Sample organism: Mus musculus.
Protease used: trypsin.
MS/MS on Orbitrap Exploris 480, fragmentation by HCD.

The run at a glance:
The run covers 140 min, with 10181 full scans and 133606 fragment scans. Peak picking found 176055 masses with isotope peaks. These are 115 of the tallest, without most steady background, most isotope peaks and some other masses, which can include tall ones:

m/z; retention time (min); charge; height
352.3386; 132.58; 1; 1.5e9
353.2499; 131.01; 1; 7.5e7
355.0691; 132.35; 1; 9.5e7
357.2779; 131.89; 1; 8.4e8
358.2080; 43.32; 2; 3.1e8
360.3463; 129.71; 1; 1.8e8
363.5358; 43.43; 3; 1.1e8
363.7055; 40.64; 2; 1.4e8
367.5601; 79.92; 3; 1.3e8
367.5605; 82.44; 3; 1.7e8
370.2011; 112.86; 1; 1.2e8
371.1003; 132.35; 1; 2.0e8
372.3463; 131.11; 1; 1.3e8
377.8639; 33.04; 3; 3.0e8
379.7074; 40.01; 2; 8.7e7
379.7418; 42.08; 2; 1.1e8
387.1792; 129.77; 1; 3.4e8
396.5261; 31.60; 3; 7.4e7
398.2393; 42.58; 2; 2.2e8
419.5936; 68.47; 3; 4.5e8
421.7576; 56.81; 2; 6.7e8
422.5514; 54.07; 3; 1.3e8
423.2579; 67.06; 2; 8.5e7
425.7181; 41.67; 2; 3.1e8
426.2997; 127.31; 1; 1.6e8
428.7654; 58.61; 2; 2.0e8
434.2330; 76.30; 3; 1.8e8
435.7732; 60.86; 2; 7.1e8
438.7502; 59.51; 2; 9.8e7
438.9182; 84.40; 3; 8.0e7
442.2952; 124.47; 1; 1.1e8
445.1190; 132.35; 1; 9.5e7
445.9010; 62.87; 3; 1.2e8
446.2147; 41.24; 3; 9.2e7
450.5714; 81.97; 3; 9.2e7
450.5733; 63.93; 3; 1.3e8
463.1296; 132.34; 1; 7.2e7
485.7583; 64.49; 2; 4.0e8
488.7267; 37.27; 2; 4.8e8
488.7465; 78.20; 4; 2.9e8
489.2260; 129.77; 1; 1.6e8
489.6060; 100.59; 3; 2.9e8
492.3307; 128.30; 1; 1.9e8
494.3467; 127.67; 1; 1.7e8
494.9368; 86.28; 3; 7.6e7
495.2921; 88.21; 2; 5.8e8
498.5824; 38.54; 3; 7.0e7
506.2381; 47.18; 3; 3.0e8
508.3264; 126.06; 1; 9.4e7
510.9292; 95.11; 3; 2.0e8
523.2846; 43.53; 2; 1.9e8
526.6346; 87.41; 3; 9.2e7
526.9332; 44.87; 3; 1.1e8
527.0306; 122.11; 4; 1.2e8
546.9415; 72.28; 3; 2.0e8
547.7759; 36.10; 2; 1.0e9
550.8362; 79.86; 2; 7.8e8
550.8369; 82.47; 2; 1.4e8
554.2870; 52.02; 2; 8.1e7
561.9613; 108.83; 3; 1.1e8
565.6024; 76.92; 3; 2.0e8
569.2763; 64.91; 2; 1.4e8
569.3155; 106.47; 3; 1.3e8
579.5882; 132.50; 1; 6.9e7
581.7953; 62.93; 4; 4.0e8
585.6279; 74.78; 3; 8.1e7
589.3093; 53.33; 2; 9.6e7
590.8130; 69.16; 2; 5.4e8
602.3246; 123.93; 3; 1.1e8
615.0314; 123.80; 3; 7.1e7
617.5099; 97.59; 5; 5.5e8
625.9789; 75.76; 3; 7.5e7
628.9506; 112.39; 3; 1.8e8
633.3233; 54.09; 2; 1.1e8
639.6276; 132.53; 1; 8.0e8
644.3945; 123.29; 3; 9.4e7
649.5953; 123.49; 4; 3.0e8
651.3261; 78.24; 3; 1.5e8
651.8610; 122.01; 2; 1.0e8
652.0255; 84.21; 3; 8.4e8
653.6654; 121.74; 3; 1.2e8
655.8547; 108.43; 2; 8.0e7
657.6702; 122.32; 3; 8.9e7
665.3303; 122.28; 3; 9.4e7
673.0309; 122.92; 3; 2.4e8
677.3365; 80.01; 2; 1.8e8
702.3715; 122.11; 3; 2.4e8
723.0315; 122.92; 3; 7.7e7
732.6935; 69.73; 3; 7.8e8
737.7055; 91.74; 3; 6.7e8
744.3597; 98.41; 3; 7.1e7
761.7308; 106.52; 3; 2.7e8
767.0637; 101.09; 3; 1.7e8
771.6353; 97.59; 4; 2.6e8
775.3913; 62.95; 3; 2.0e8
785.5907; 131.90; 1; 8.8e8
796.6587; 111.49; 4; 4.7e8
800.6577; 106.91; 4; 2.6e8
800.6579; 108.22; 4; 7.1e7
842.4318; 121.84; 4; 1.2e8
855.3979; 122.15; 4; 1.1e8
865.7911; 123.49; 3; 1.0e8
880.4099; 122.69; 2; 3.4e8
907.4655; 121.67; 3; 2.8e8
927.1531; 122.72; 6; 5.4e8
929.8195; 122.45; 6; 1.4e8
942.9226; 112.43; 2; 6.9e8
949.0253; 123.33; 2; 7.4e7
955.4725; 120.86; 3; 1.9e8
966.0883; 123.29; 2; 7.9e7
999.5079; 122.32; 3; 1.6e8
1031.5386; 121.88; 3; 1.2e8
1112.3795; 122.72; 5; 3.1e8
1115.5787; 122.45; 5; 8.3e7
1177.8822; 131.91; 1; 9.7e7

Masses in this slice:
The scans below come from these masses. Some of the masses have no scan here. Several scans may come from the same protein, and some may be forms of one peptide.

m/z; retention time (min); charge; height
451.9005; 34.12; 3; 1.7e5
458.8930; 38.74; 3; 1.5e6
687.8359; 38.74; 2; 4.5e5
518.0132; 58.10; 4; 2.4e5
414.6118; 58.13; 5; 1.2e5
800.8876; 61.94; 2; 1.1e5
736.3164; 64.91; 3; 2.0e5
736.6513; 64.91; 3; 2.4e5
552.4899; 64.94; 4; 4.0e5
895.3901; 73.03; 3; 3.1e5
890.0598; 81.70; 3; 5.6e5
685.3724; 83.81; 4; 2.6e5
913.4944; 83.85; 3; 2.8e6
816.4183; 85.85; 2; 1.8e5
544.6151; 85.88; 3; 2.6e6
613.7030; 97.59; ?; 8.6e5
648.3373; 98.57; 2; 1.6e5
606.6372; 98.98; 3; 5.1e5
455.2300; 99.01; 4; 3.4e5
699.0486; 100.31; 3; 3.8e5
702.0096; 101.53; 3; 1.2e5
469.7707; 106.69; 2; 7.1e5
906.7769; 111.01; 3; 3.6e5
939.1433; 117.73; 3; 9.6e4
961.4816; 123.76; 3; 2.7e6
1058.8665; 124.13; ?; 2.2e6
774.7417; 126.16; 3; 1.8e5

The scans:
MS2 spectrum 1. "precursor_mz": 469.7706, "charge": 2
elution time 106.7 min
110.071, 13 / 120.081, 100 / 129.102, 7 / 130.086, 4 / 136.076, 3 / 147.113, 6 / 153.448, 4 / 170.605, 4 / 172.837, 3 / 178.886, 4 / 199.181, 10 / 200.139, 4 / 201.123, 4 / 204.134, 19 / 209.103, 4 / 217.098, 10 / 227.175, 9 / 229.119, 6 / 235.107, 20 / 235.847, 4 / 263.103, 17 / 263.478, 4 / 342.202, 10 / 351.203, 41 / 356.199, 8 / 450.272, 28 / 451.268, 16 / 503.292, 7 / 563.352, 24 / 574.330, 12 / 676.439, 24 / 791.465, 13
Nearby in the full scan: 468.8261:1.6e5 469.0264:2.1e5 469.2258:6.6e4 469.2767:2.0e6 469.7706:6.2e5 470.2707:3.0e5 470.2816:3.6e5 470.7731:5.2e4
Call: FDIIVFGK 0.99
Source protein: P2X purinoceptor 4 (P2rx4, Q9JJX6)
Interpreted peaks:
y1	147.11
y2	204.13
y3	351.20
y4	450.27
y5	563.35
y6	676.44
y7	791.47
b2	263.10
y1-18	129.10
y1-17	130.09
a2	235.11
internal-II-28	199.18
internal-DI-28	201.12
internal-II	227.18
internal-DI	229.12
internal-DII	342.20
imm F	120.08

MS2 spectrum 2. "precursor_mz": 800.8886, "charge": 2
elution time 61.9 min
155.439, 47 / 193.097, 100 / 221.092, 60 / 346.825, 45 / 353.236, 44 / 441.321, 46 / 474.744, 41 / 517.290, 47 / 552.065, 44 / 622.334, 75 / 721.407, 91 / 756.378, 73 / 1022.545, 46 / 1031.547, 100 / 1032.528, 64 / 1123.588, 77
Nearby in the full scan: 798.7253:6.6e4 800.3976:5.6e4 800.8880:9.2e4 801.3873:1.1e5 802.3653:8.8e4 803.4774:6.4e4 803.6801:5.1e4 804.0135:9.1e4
Call: GYQETDSVVSSVTTK 0.90
Source protein: P2X purinoceptor 4 (P2rx4, Q9JJX6)
Interpreted peaks:
y6	622.33
y7	721.41
y10	1022.55
y11	1123.59
b2	221.09
y5-18	517.29
a2	193.10

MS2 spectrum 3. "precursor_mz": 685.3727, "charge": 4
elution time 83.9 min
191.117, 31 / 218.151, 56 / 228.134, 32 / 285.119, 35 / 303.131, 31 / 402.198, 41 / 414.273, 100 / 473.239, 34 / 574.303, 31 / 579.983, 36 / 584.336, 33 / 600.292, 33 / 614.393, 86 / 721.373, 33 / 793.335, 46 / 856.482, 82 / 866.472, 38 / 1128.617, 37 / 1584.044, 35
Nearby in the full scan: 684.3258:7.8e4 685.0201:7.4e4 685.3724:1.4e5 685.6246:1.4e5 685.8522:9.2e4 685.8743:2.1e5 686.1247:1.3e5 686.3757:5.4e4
Call: STNVAVDSGGGLLKPTVASQNQSLPVAK 0.90
Source protein: a variant or close relative of Phosphatidylinositol-binding clathrin assembly protein (Picalm, Q7M6Y3)
Interpreted peaks:
y2	218.15
y4	414.27
y6	614.39
y8	856.48
b3	303.13
b4	402.20
b5	473.24
b3-18	285.12
internal-GGL	228.13

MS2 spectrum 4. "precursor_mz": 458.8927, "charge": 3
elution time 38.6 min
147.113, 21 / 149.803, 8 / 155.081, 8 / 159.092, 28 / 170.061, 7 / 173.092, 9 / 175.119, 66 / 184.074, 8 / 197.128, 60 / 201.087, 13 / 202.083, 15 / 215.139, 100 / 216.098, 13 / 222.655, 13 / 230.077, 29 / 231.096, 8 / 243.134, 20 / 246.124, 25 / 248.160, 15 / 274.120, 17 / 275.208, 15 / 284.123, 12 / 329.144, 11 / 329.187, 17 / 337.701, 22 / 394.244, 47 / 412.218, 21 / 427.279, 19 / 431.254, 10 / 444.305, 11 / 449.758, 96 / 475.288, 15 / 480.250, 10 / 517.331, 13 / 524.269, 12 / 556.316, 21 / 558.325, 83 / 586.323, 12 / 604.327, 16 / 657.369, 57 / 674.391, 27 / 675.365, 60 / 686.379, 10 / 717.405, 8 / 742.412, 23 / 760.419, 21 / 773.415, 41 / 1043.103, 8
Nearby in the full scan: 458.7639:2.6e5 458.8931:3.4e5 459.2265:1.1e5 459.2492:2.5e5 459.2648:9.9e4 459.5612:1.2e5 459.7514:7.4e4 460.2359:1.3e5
Call: NDVSWSQPGEKK 0.99
Source protein: Phosphatidylinositol-binding clathrin assembly protein (Picalm, Q7M6Y3)
Interpreted peaks:
y1	147.11
y2	275.21
y5	558.33
y6	686.38
y7	773.42
y8^2+	480.25
b2	230.08
b3	329.14
a2	202.08
internal-PGE	284.12
internal-PGEK	412.22
imm W	159.09

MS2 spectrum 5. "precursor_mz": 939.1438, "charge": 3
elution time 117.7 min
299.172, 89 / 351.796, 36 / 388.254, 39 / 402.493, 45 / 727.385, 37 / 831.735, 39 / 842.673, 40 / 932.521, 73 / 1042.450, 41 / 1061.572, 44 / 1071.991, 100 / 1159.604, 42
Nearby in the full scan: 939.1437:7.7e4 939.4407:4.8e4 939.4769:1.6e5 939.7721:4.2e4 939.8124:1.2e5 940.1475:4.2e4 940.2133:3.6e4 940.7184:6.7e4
Call: LGQIVADAGHSFQEMAVEGGIM(+15.99)GIQIK 0.60
Source protein: P2X purinoceptor 4 (P2rx4, Q9JJX6), if the peptide is right
Interpreted peaks:
y3	388.25
y9	932.52
y10	1061.57
b3	299.17

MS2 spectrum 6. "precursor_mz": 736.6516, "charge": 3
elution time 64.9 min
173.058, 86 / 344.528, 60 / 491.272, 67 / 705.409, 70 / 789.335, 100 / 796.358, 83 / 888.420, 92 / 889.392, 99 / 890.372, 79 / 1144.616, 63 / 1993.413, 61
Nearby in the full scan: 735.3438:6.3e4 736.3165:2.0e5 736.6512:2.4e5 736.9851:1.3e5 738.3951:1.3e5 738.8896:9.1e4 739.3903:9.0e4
Call: GDQEWSSETDALVGHHQSHS as its M+1 isotope 0.90
Source protein: Transmembrane protein 179B (Tmem179b, Q9CY24)
Interpreted peaks:
y7	789.34
y8	888.42
y15^2+	796.36
y16^2+	889.39
b2	173.06

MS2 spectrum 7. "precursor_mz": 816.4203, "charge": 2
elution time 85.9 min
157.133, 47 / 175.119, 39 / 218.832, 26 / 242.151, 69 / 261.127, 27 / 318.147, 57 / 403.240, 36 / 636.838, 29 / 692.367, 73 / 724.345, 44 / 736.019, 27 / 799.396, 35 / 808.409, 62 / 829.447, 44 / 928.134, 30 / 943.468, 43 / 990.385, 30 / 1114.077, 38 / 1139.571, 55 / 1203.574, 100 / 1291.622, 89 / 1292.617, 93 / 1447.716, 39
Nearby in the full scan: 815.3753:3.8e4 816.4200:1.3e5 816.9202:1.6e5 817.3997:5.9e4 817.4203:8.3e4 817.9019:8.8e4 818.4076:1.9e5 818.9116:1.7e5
Call: ALGVSNFNHFQIER 0.99
Source protein: aldose reductase (Akr1b10, Q8BIV6)
Interpreted peaks:
y1	175.12
y5	692.37
y6	829.45
y7	943.47
y10	1291.62
y12	1447.72
y12^2+	724.35
b3	242.15
a2	157.13
y10 13C	1292.62

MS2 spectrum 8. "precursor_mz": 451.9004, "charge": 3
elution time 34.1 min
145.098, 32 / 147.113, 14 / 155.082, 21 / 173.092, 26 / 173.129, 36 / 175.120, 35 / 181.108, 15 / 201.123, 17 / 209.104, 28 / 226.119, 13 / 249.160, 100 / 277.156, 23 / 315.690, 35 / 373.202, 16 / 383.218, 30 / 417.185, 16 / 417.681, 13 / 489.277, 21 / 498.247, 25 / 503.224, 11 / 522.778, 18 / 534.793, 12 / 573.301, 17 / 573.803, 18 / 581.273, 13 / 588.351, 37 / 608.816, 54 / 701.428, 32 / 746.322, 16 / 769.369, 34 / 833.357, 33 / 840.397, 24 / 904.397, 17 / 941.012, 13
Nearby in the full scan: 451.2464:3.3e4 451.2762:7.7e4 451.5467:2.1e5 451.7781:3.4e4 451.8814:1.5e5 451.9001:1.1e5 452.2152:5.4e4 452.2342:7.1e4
Call: HATGIEDGELRR 0.99
Source protein: Cullin-4B (Cul4b, A2A432)
Interpreted peaks:
y1	175.12
y5^2+	315.69
y6^2+	373.20
y9^2+	522.78
y10^2+	573.30
y11^2+	608.82
b2	209.10
a2	181.11
y10^2+ 13C	573.80
Further peaks fit a co-eluting peptide: YLATASTM(+15.99)DHAR (3+, m/z 451.55): b2 277.16, y3 383.22, y4 498.25, y7 833.36, y8 904.40

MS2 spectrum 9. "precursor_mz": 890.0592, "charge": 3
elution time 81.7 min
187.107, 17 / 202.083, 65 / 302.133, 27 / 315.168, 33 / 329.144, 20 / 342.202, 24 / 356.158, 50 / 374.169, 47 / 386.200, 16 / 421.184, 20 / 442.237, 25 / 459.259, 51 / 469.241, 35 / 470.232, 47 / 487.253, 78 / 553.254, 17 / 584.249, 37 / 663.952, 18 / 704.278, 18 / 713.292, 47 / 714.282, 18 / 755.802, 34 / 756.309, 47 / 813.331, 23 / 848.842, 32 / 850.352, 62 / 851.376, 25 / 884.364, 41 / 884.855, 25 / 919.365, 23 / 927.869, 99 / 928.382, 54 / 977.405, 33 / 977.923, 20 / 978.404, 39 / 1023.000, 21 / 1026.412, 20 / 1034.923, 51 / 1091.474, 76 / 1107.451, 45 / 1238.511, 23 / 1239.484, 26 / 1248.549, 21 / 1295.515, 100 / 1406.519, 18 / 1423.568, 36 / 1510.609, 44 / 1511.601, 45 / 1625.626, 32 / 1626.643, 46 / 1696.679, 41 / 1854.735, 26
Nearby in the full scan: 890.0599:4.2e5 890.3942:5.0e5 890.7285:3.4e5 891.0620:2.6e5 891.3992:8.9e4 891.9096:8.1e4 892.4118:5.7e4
Call: TASNIIDVSAADSQGMEQHEYMDR 0.99
Source protein: Ragulator complex protein LAMTOR1 (Lamtor1, Q9CQ22)
Interpreted peaks:
y3	421.18
y4	584.25
y5	713.29
y6	850.35
y7	978.40
y8	1107.45
y9	1238.51
y10	1295.52
y11	1423.57
y12	1510.61
y12^2+	755.80
y13	1625.63
y13^2+	813.33
y14	1696.68
y14^2+	848.84
y15^2+	884.36
y16	1854.74
y16^2+	927.87
y17^2+	977.41
y18^2+	1034.92
y19^2+	1091.47
y22^2+	1248.55
b4	374.17
b5	487.25
y11-17	1406.52
y16-17^2+	919.37
y18-17^2+	1026.41
b4-18	356.16
b5-18	469.24
b5-17	470.23
a5	459.26
internal-VS	187.11
internal-SN	202.08
internal-DVS	302.13
internal-SNI	315.17
internal-IID	342.20
y12^2+ 13C	756.31
y12 13C	1511.60
y13 13C	1626.64

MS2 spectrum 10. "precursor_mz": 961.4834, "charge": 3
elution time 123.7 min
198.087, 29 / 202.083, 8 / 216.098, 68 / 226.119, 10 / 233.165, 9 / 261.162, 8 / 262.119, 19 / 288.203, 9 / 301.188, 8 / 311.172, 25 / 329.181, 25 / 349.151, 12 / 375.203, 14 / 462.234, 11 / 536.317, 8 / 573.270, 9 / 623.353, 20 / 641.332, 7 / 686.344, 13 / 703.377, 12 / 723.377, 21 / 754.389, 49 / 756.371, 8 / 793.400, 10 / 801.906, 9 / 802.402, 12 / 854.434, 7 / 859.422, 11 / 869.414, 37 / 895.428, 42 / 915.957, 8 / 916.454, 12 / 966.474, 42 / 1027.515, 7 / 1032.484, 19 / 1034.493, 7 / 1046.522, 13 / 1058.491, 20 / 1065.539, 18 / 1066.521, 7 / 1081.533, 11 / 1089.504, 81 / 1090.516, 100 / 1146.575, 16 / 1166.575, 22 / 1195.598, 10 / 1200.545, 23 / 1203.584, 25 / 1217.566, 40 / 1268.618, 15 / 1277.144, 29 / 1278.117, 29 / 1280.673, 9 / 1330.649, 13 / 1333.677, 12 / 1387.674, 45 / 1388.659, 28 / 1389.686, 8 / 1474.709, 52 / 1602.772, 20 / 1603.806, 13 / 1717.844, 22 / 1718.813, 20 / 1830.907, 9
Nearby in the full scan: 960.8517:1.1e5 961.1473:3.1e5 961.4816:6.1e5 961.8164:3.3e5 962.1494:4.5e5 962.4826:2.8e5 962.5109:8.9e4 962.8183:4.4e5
Call: NTLFNLSNFLDKSGLQGYDMSTFIR as its M+1 isotope 0.99
Source protein: Phosphatidylinositol-binding clathrin assembly protein (Picalm, Q7M6Y3)
Interpreted peaks:
y2	288.20
y4	536.32
y5	623.35
y6	754.39
y7	869.41
y8	1032.48
y9	1089.50
y10	1217.57
y11	1330.65
y12	1387.67
y13	1474.71
y14	1602.77
y14^2+	801.91
y15	1717.84
y15^2+	859.42
y16	1830.91
y16^2+	915.96
y18^2+	1046.52
y20^2+	1146.58
y21^2+	1203.58
y22^2+	1277.14
y23^2+	1333.68
b2	216.10
b3	329.18
b6	703.38
y10-17	1200.55
y14-17^2+	793.40
y19-17^2+	1081.53
y22-17^2+	1268.62
b2-18	198.09
b3-18	311.17
b5-17	573.27
b6-17	686.34
b9-17	1034.49
b17-18^2+	916.45
a3	301.19
internal-SN	202.08
internal-LF-28	233.17
internal-LF	261.16
internal-FN	262.12
internal-SNF	349.15
internal-LFN	375.20
internal-FNLS	462.23
y14^2+ 13C	802.40
y9 13C	1090.52

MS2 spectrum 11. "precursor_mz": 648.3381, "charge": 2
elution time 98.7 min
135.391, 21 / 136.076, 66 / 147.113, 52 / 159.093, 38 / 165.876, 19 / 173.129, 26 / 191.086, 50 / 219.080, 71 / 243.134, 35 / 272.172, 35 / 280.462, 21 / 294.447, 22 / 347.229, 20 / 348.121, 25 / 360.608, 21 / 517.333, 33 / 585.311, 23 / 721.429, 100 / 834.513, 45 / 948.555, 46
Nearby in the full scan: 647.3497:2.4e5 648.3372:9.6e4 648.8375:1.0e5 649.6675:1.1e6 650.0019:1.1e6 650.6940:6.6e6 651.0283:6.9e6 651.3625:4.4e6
Call: M(+15.99)AENLGFLGSLK 0.99
Source protein: Succinate--CoA ligase [GDP-forming] subunit beta, mitochondrial (Suclg2, Q9Z2I8)
Interpreted peaks:
y1	147.11
y3	347.23
y5	517.33
y7	721.43
y8	834.51
y9	948.56
b2	219.08
b3	348.12
a2	191.09

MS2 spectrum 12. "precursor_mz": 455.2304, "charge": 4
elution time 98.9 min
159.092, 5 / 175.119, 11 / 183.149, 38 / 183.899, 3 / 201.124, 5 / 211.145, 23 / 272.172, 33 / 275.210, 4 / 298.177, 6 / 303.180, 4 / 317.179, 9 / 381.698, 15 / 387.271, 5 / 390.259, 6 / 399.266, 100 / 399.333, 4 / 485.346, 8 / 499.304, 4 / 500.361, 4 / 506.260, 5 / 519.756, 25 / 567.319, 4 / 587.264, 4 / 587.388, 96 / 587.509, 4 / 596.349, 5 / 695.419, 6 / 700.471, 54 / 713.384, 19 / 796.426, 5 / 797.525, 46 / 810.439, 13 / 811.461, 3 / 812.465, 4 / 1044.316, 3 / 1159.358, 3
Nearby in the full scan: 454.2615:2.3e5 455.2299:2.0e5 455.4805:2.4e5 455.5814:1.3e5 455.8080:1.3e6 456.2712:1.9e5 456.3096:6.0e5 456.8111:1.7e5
Call: RIEPHEFEVFFDPR 0.90
Source protein: C->U-editing enzyme APOBEC-1 (Apobec1, P51908)
Interpreted peaks:
y1	175.12
y2	272.17
b5^2+	317.18
b6^2+	381.70
b8^2+	519.76

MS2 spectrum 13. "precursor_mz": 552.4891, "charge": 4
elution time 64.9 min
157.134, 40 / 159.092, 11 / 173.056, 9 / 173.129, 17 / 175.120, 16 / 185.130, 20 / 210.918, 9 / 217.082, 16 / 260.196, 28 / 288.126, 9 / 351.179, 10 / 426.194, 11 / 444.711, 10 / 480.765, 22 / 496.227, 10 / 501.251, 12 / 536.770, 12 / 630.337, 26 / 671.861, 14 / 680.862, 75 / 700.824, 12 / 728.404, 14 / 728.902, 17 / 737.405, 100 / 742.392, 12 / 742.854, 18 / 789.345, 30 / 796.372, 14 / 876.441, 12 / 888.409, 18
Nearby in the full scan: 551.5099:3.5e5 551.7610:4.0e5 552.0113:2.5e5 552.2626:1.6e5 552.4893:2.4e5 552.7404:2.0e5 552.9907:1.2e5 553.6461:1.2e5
Call: GDQEWSSETDALVGHHQSHS 0.90
Source protein: Transmembrane protein 179B (Tmem179b, Q9CY24)
Interpreted peaks:
y7	789.35
y8	888.41
y8^2+	444.71
y9^2+	501.25
y10^2+	536.77
y15^2+	796.37
b2	173.06
y13-17^2+	700.82
imm W	159.09

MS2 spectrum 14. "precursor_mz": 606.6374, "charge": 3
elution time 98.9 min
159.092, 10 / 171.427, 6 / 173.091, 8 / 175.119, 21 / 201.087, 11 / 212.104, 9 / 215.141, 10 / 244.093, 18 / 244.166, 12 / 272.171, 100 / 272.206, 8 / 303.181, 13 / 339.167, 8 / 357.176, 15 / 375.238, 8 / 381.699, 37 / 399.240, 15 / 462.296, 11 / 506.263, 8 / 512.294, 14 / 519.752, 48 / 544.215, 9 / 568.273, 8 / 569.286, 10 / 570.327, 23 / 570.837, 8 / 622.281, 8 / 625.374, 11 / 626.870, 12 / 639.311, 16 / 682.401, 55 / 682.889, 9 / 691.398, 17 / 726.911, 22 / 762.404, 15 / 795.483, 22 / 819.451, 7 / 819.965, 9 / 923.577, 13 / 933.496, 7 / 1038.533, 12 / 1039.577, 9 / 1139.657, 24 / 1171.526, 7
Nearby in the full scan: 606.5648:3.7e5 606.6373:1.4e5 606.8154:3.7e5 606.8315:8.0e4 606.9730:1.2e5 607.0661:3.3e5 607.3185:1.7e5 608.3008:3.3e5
Same neutral mass as scan 12, in a different charge state and at about the same time. The peaks in common include scan 12's b6^2+, b8^2+, y1 and y2.
Call: RIEPHEFEVFFDPR 0.90
Source protein: C->U-editing enzyme APOBEC-1 (Apobec1, P51908)
Interpreted peaks:
y1	175.12
y2	272.17
b3	399.24
b6	762.40
b6^2+	381.70
b8^2+	519.75
b9^2+	569.29
Further peaks fit a co-eluting peptide: QDLPNAM(+15.99)NAAEITDKLGLHSLR (4+, m/z 606.56): b2 244.09, b3 357.18, y3 375.24, y4 512.29, b5 568.27, b6 639.31, y6 682.40, y7 795.48, y8 923.58, y10 1139.66

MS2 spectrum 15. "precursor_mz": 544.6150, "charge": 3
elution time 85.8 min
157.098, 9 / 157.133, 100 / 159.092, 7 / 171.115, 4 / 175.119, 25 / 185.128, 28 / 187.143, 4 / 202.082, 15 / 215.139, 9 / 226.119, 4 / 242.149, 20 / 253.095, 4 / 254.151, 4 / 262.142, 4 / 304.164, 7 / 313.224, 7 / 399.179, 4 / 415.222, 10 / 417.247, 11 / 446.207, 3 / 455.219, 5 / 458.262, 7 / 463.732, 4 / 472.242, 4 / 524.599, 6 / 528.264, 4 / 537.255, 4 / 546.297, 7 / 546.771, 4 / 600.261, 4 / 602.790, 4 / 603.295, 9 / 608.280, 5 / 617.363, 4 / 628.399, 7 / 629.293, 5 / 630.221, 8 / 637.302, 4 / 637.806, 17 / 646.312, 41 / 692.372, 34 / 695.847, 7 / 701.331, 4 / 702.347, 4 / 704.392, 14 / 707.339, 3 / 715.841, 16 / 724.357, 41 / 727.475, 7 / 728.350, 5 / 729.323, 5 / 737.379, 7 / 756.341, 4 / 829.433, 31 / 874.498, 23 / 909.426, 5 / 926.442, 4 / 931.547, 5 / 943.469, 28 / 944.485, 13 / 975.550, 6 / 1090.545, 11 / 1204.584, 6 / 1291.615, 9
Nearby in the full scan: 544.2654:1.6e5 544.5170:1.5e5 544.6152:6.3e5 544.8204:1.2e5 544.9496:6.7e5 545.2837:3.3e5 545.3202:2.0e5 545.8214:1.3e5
Same neutral mass as scan 7, in a different charge state and at about the same time. Shared peaks include scan 7's b3, y1, y5, y6, y7, y10 and y12^2+.
Call: ALGVSNFNHFQIER 0.99
Source protein: aldose reductase (Akr1b10, Q8BIV6)
Interpreted peaks:
y1	175.12
y2	304.16
y3	417.25
y5	692.37
y6	829.43
y6^2+	415.22
y7	943.47
y7^2+	472.24
y8	1090.55
y9	1204.58
y9^2+	602.79
y10	1291.62
y10^2+	646.31
y11^2+	695.85
y12^2+	724.36
b2	185.13
b3	242.15
y7-17	926.44
y7-17^2+	463.73
y8-17^2+	537.26
y10-18^2+	637.30
y10-17^2+	637.81
y12-17^2+	715.84
a2	157.13
internal-GV	157.10
internal-SN	202.08
internal-FNH	399.18

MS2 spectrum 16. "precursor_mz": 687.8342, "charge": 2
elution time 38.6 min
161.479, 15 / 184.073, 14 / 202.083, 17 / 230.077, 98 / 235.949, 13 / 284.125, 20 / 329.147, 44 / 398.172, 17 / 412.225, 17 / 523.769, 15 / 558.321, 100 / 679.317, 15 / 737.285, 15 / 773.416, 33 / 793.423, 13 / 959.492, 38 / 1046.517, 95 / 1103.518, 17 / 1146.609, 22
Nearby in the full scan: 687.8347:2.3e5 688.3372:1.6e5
Same neutral mass as scan 4, at another charge and at about the same time. The peaks in common include scan 4's b2, b3, y5 and y7.
Call: NDVSWSQPGEKK 0.90
Source protein: Phosphatidylinositol-binding clathrin assembly protein (Picalm, Q7M6Y3)
Interpreted peaks:
y5	558.32
y7	773.42
y8	959.49
y9	1046.52
y9^2+	523.77
b2	230.08
b3	329.15
b4-18	398.17
a2	202.08
precursor-17^2+	679.32
internal-PGE	284.13

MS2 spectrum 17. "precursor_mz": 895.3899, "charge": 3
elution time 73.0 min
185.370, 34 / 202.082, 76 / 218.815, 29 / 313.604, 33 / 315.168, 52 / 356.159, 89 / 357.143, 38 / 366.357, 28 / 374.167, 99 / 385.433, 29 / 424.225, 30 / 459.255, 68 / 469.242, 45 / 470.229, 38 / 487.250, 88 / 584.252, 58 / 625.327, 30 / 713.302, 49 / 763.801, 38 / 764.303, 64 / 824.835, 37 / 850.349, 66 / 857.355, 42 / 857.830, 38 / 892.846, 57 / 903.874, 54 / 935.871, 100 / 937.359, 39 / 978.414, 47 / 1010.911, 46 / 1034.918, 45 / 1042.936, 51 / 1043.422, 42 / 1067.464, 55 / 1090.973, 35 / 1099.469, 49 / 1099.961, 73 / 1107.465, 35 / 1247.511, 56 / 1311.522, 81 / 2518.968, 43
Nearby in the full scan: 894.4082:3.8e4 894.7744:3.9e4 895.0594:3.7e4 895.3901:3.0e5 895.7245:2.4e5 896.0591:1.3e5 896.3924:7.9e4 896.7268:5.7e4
Relative to scan 9, this peptide measures about 15.99 Da heavier. Shared peaks include that scan's b4, b5, y4, y5, y6, y7 and y8. Moved by the same mass, divided by the ion's charge: that scan's y10 to 1311.52, y12^2+ to 763.80, y16^2+ to 935.87, y18^2+ to 1042.94, y19^2+ to 1099.47.
Call: TASNIIDVSAADSQGM(+15.99)EQHEYMDR 0.90
Source protein: Ragulator complex protein LAMTOR1 (Lamtor1, Q9CQ22)
Interpreted peaks:
y4	584.25
y5	713.30
y5^2+	357.14
y6	850.35
y7	978.41
y8	1107.47
y10	1311.52
y12^2+	763.80
y16^2+	935.87
y18^2+	1042.94
y19^2+	1099.47
b4	374.17
b5	487.25
y16-64^2+	903.87
y19-64^2+	1067.46
y22-18^2+	1247.51
b4-18	356.16
b5-18	469.24
b5-17	470.23
a5	459.26
internal-SN	202.08
internal-SNI	315.17
y12^2+ 13C	764.30
y19^2+ 13C	1099.96

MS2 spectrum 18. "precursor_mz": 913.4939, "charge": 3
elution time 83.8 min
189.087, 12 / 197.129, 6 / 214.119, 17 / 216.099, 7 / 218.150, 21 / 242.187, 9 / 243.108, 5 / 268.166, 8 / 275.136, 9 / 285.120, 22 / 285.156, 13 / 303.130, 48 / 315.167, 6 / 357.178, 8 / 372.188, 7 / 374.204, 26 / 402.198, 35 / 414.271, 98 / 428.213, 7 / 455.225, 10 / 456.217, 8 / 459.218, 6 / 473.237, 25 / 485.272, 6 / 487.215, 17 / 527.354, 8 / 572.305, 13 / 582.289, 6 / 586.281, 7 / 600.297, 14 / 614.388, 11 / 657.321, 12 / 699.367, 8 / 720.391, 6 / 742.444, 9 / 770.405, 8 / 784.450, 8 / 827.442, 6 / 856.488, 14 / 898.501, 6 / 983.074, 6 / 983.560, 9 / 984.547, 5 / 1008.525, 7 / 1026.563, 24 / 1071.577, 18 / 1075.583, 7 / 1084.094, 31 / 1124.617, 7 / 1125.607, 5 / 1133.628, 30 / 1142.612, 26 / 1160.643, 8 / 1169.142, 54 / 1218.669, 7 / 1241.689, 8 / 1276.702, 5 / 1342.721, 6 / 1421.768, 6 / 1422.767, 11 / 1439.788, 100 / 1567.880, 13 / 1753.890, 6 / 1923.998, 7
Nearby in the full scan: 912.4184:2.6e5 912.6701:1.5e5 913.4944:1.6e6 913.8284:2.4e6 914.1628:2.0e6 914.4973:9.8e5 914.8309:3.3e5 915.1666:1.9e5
Same neutral mass as scan 3, at another charge and at about the same time. Recurring here: scan 3's b3, b4, b5, y2, y4, y6 and y8.
Call: STNVAVDSGGGLLKPTVASQNQSLPVAK 0.99
Source protein: a variant or close relative of Phosphatidylinositol-binding clathrin assembly protein (Picalm, Q7M6Y3)
Interpreted peaks:
y2	218.15
y4	414.27
y5	527.35
y6	614.39
y7	742.44
y8	856.49
y9	984.55
y10	1071.58
y11	1142.61
y12	1241.69
y13	1342.72
y14	1439.79
y14^2+	720.39
y15	1567.88
y15^2+	784.45
y20^2+	983.07
y21^2+	1026.56
y22^2+	1084.09
y23^2+	1133.63
y24^2+	1169.14
y25^2+	1218.67
b2	189.09
b3	303.13
b4	402.20
b5	473.24
b6	572.31
y11-18	1124.62
y14-18	1421.77
y14-17	1422.77
y22-17^2+	1075.58
y24-17^2+	1160.64
b3-18	285.12
b5-18	455.23
a3	275.14
a4	374.20
internal-PV	197.13
internal-NV	214.12
internal-TN	216.10
internal-LK	242.19
internal-QN	243.11
internal-PVA	268.17
internal-NVA	285.16
internal-TNV	315.17

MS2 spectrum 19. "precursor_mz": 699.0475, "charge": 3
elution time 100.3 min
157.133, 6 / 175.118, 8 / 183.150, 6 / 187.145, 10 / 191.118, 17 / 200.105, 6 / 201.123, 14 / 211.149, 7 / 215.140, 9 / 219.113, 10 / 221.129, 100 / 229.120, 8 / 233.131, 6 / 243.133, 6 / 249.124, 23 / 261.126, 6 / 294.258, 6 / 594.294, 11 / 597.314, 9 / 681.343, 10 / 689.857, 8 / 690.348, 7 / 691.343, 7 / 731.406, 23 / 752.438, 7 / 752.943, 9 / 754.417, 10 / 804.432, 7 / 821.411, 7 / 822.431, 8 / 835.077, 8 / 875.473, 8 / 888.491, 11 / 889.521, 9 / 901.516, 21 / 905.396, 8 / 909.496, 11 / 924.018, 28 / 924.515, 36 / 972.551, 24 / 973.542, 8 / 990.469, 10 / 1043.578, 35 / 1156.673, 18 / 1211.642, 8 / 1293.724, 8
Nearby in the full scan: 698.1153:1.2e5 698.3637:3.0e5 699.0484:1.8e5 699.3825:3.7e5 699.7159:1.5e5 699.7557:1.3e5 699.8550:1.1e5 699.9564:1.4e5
Call: TFAGNTPLHLAAGLGSPTLTR 0.99
Source protein: Nuclear factor NF-kappa-B p100 subunit (Nfkb2, Q9WTK5)
Interpreted peaks:
y1	175.12
y7	731.41
y9	901.52
y10	972.55
y11	1043.58
y12	1156.67
y13	1293.72
y15^2+	752.44
y18^2+	888.49
y19^2+	924.02
b2	249.12
a2	221.13
internal-TL-28	187.15
internal-FA-28	191.12
internal-AAG	200.11
internal-TL	215.14
internal-FA	219.11
y15^2+ 13C	752.94
y19^2+ 13C	924.52

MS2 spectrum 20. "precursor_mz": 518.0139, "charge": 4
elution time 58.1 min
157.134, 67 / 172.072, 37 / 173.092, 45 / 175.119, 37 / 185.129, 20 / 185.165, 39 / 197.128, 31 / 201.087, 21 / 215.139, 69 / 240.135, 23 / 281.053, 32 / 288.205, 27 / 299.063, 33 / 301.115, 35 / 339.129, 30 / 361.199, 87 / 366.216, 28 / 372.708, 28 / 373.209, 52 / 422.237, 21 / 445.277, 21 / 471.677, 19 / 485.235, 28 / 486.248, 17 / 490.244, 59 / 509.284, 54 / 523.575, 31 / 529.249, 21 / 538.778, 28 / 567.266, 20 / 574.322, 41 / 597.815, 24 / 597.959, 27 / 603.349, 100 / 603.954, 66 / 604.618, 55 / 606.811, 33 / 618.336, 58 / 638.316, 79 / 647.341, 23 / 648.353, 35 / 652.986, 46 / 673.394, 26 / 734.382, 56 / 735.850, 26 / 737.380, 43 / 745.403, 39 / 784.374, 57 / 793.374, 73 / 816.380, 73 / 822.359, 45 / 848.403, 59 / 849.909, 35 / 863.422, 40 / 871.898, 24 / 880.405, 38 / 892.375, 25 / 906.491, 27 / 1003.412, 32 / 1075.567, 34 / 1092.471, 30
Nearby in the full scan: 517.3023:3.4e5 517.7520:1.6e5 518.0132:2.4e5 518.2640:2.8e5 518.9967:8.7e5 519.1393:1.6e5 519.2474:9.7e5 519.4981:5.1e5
Call: LKELDEEHSQELKEWR 0.99
Source protein: STE20-like serine/threonine-protein kinase (Slk, O54988)
Interpreted peaks:
y1	175.12
y2	361.20
y3	490.24
y4	618.34
y5^2+	366.22
y8	1075.57
y9^2+	606.81
y11^2+	735.85
y12^2+	793.37
y12^3+	529.25
y13^2+	849.91
y7-17^2+	486.25
y9-18^2+	597.82
y12-18^2+	784.37

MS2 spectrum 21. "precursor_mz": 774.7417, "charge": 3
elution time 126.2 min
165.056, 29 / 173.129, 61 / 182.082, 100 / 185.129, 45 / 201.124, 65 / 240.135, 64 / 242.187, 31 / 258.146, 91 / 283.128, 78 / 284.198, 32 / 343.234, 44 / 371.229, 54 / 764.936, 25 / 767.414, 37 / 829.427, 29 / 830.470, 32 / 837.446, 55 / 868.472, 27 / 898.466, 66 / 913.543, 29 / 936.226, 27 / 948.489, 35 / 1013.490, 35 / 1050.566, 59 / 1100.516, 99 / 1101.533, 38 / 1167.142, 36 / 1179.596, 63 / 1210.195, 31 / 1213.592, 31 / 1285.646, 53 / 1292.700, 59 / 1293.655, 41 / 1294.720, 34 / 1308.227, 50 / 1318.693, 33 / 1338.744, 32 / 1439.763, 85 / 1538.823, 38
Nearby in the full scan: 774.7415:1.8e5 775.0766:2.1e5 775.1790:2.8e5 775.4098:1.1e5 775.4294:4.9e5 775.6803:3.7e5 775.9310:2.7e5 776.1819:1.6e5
Call: LAGGDLVGLLEALSDMGLHEGVR 0.90
Source protein: Nuclear factor NF-kappa-B p100 subunit (Nfkb2, Q9WTK5)
Interpreted peaks:
y7	767.41
y8	898.47
y9	1013.49
y10	1100.52
y11	1213.59
b2	185.13

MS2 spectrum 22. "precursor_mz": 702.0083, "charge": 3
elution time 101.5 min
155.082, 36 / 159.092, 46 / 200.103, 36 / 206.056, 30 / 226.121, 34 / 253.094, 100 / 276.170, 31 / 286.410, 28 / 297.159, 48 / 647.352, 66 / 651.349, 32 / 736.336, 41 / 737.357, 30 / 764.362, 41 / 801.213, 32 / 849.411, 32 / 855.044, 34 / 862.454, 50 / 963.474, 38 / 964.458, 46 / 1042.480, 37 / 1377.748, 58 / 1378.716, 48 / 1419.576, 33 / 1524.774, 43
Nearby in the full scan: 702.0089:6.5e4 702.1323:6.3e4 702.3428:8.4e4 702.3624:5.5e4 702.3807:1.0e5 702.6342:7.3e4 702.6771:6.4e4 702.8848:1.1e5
Call: AQPHSSAGLNVDFESVFGNK 0.90
Source protein: Phosphatidylinositol-binding clathrin assembly protein (Picalm, Q7M6Y3)
Interpreted peaks:
y6	651.35
y9	1042.48
b2	200.10
b3	297.16
b8	736.34
b9	849.41
b10	963.47

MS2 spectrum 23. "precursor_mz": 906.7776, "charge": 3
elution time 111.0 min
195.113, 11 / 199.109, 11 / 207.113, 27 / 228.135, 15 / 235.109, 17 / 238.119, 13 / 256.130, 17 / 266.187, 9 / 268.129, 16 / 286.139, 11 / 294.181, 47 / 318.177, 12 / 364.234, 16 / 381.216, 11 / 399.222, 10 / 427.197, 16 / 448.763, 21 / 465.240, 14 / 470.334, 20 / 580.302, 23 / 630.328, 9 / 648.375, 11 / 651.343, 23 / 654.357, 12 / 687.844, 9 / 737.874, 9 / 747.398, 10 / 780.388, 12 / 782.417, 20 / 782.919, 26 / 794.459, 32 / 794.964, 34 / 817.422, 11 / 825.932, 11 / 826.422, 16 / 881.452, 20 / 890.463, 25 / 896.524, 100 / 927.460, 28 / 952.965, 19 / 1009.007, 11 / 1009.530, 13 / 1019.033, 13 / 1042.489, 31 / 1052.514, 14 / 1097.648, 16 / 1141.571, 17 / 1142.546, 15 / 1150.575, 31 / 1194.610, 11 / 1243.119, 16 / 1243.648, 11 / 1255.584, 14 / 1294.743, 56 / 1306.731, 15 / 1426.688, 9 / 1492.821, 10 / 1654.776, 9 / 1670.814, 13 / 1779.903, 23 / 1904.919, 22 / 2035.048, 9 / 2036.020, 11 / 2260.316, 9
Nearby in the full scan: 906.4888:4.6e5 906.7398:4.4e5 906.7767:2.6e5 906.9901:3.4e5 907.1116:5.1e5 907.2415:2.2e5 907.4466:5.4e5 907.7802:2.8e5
Call: FSPSPVAQPHSSAGLNVDFESVFGNK 0.99
Source protein: Phosphatidylinositol-binding clathrin assembly protein (Picalm, Q7M6Y3)
Interpreted peaks:
y3	318.18
y4	465.24
y6	651.34
y7	780.39
y8	927.46
y9	1042.49
y10	1141.57
y11	1255.58
y16	1670.81
y18	1904.92
y18^2+	952.97
y20^2+	1052.51
y22^2+	1150.58
b2	235.11
a2	207.11
internal-PSPV	381.22

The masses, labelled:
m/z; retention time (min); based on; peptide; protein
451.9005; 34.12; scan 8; HATGIEDGELRR; Cul4b
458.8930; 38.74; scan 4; NDVSWSQPGEKK; Picalm
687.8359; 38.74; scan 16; NDVSWSQPGEKK; Picalm
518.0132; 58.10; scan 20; LKELDEEHSQELKEWR; Slk
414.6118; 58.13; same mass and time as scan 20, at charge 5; LKELDEEHSQELKEWR; Slk
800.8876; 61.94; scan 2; GYQETDSVVSSVTTK; P2rx4
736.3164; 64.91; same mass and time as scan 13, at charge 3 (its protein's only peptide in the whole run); GDQEWSSETDALVGHHQSHS; Tmem179b (rests on one peptide)
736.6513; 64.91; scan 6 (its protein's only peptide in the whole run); GDQEWSSETDALVGHHQSHS as its M+1 isotope; Tmem179b (rests on one peptide)
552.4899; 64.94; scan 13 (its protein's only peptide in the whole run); GDQEWSSETDALVGHHQSHS; Tmem179b (rests on one peptide)
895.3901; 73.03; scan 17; TASNIIDVSAADSQGM(+15.99)EQHEYMDR; Lamtor1
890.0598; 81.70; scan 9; TASNIIDVSAADSQGMEQHEYMDR; Lamtor1
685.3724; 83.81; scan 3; STNVAVDSGGGLLKPTVASQNQSLPVAK; a variant or close relative of Picalm
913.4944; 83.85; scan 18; STNVAVDSGGGLLKPTVASQNQSLPVAK; a variant or close relative of Picalm
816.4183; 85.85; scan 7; ALGVSNFNHFQIER; Akr1b10
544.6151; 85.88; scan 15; ALGVSNFNHFQIER; Akr1b10
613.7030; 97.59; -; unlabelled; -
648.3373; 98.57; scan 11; M(+15.99)AENLGFLGSLK; Suclg2
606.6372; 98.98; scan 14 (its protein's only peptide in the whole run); RIEPHEFEVFFDPR; Apobec1 (rests on one peptide)
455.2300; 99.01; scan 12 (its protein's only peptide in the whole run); RIEPHEFEVFFDPR; Apobec1 (rests on one peptide)
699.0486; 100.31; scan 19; TFAGNTPLHLAAGLGSPTLTR; Nfkb2
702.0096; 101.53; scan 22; AQPHSSAGLNVDFESVFGNK; Picalm
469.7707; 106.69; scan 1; FDIIVFGK; P2rx4
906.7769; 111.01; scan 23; FSPSPVAQPHSSAGLNVDFESVFGNK; Picalm
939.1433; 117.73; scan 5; LGQIVADAGHSFQEMAVEGGIM(+15.99)GIQIK (uncertain); P2rx4, if the peptide is right
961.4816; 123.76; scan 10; NTLFNLSNFLDKSGLQGYDMSTFIR as its M+1 isotope; Picalm
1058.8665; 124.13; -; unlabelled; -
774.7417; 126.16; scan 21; LAGGDLVGLLEALSDMGLHEGVR; Nfkb2

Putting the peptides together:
- Scans 1 and 2: 2 peptides of P2X purinoceptor 4 (P2rx4, Q9JJX6). These scans cover residues 53-67 and 319-326 of its 388 residues. Scan 5 may belong here too.
- Scans 3, 4, 10, 16, 18, 22 and 23: 5 peptides of Phosphatidylinositol-binding clathrin assembly protein (Picalm, Q7M6Y3) or of its close relatives.
- Scans 19 and 21: 2 peptides of Nuclear factor NF-kappa-B p100 subunit (Nfkb2, Q9WTK5). These scans cover residues 665-685 and 823-845 of its 899 residues.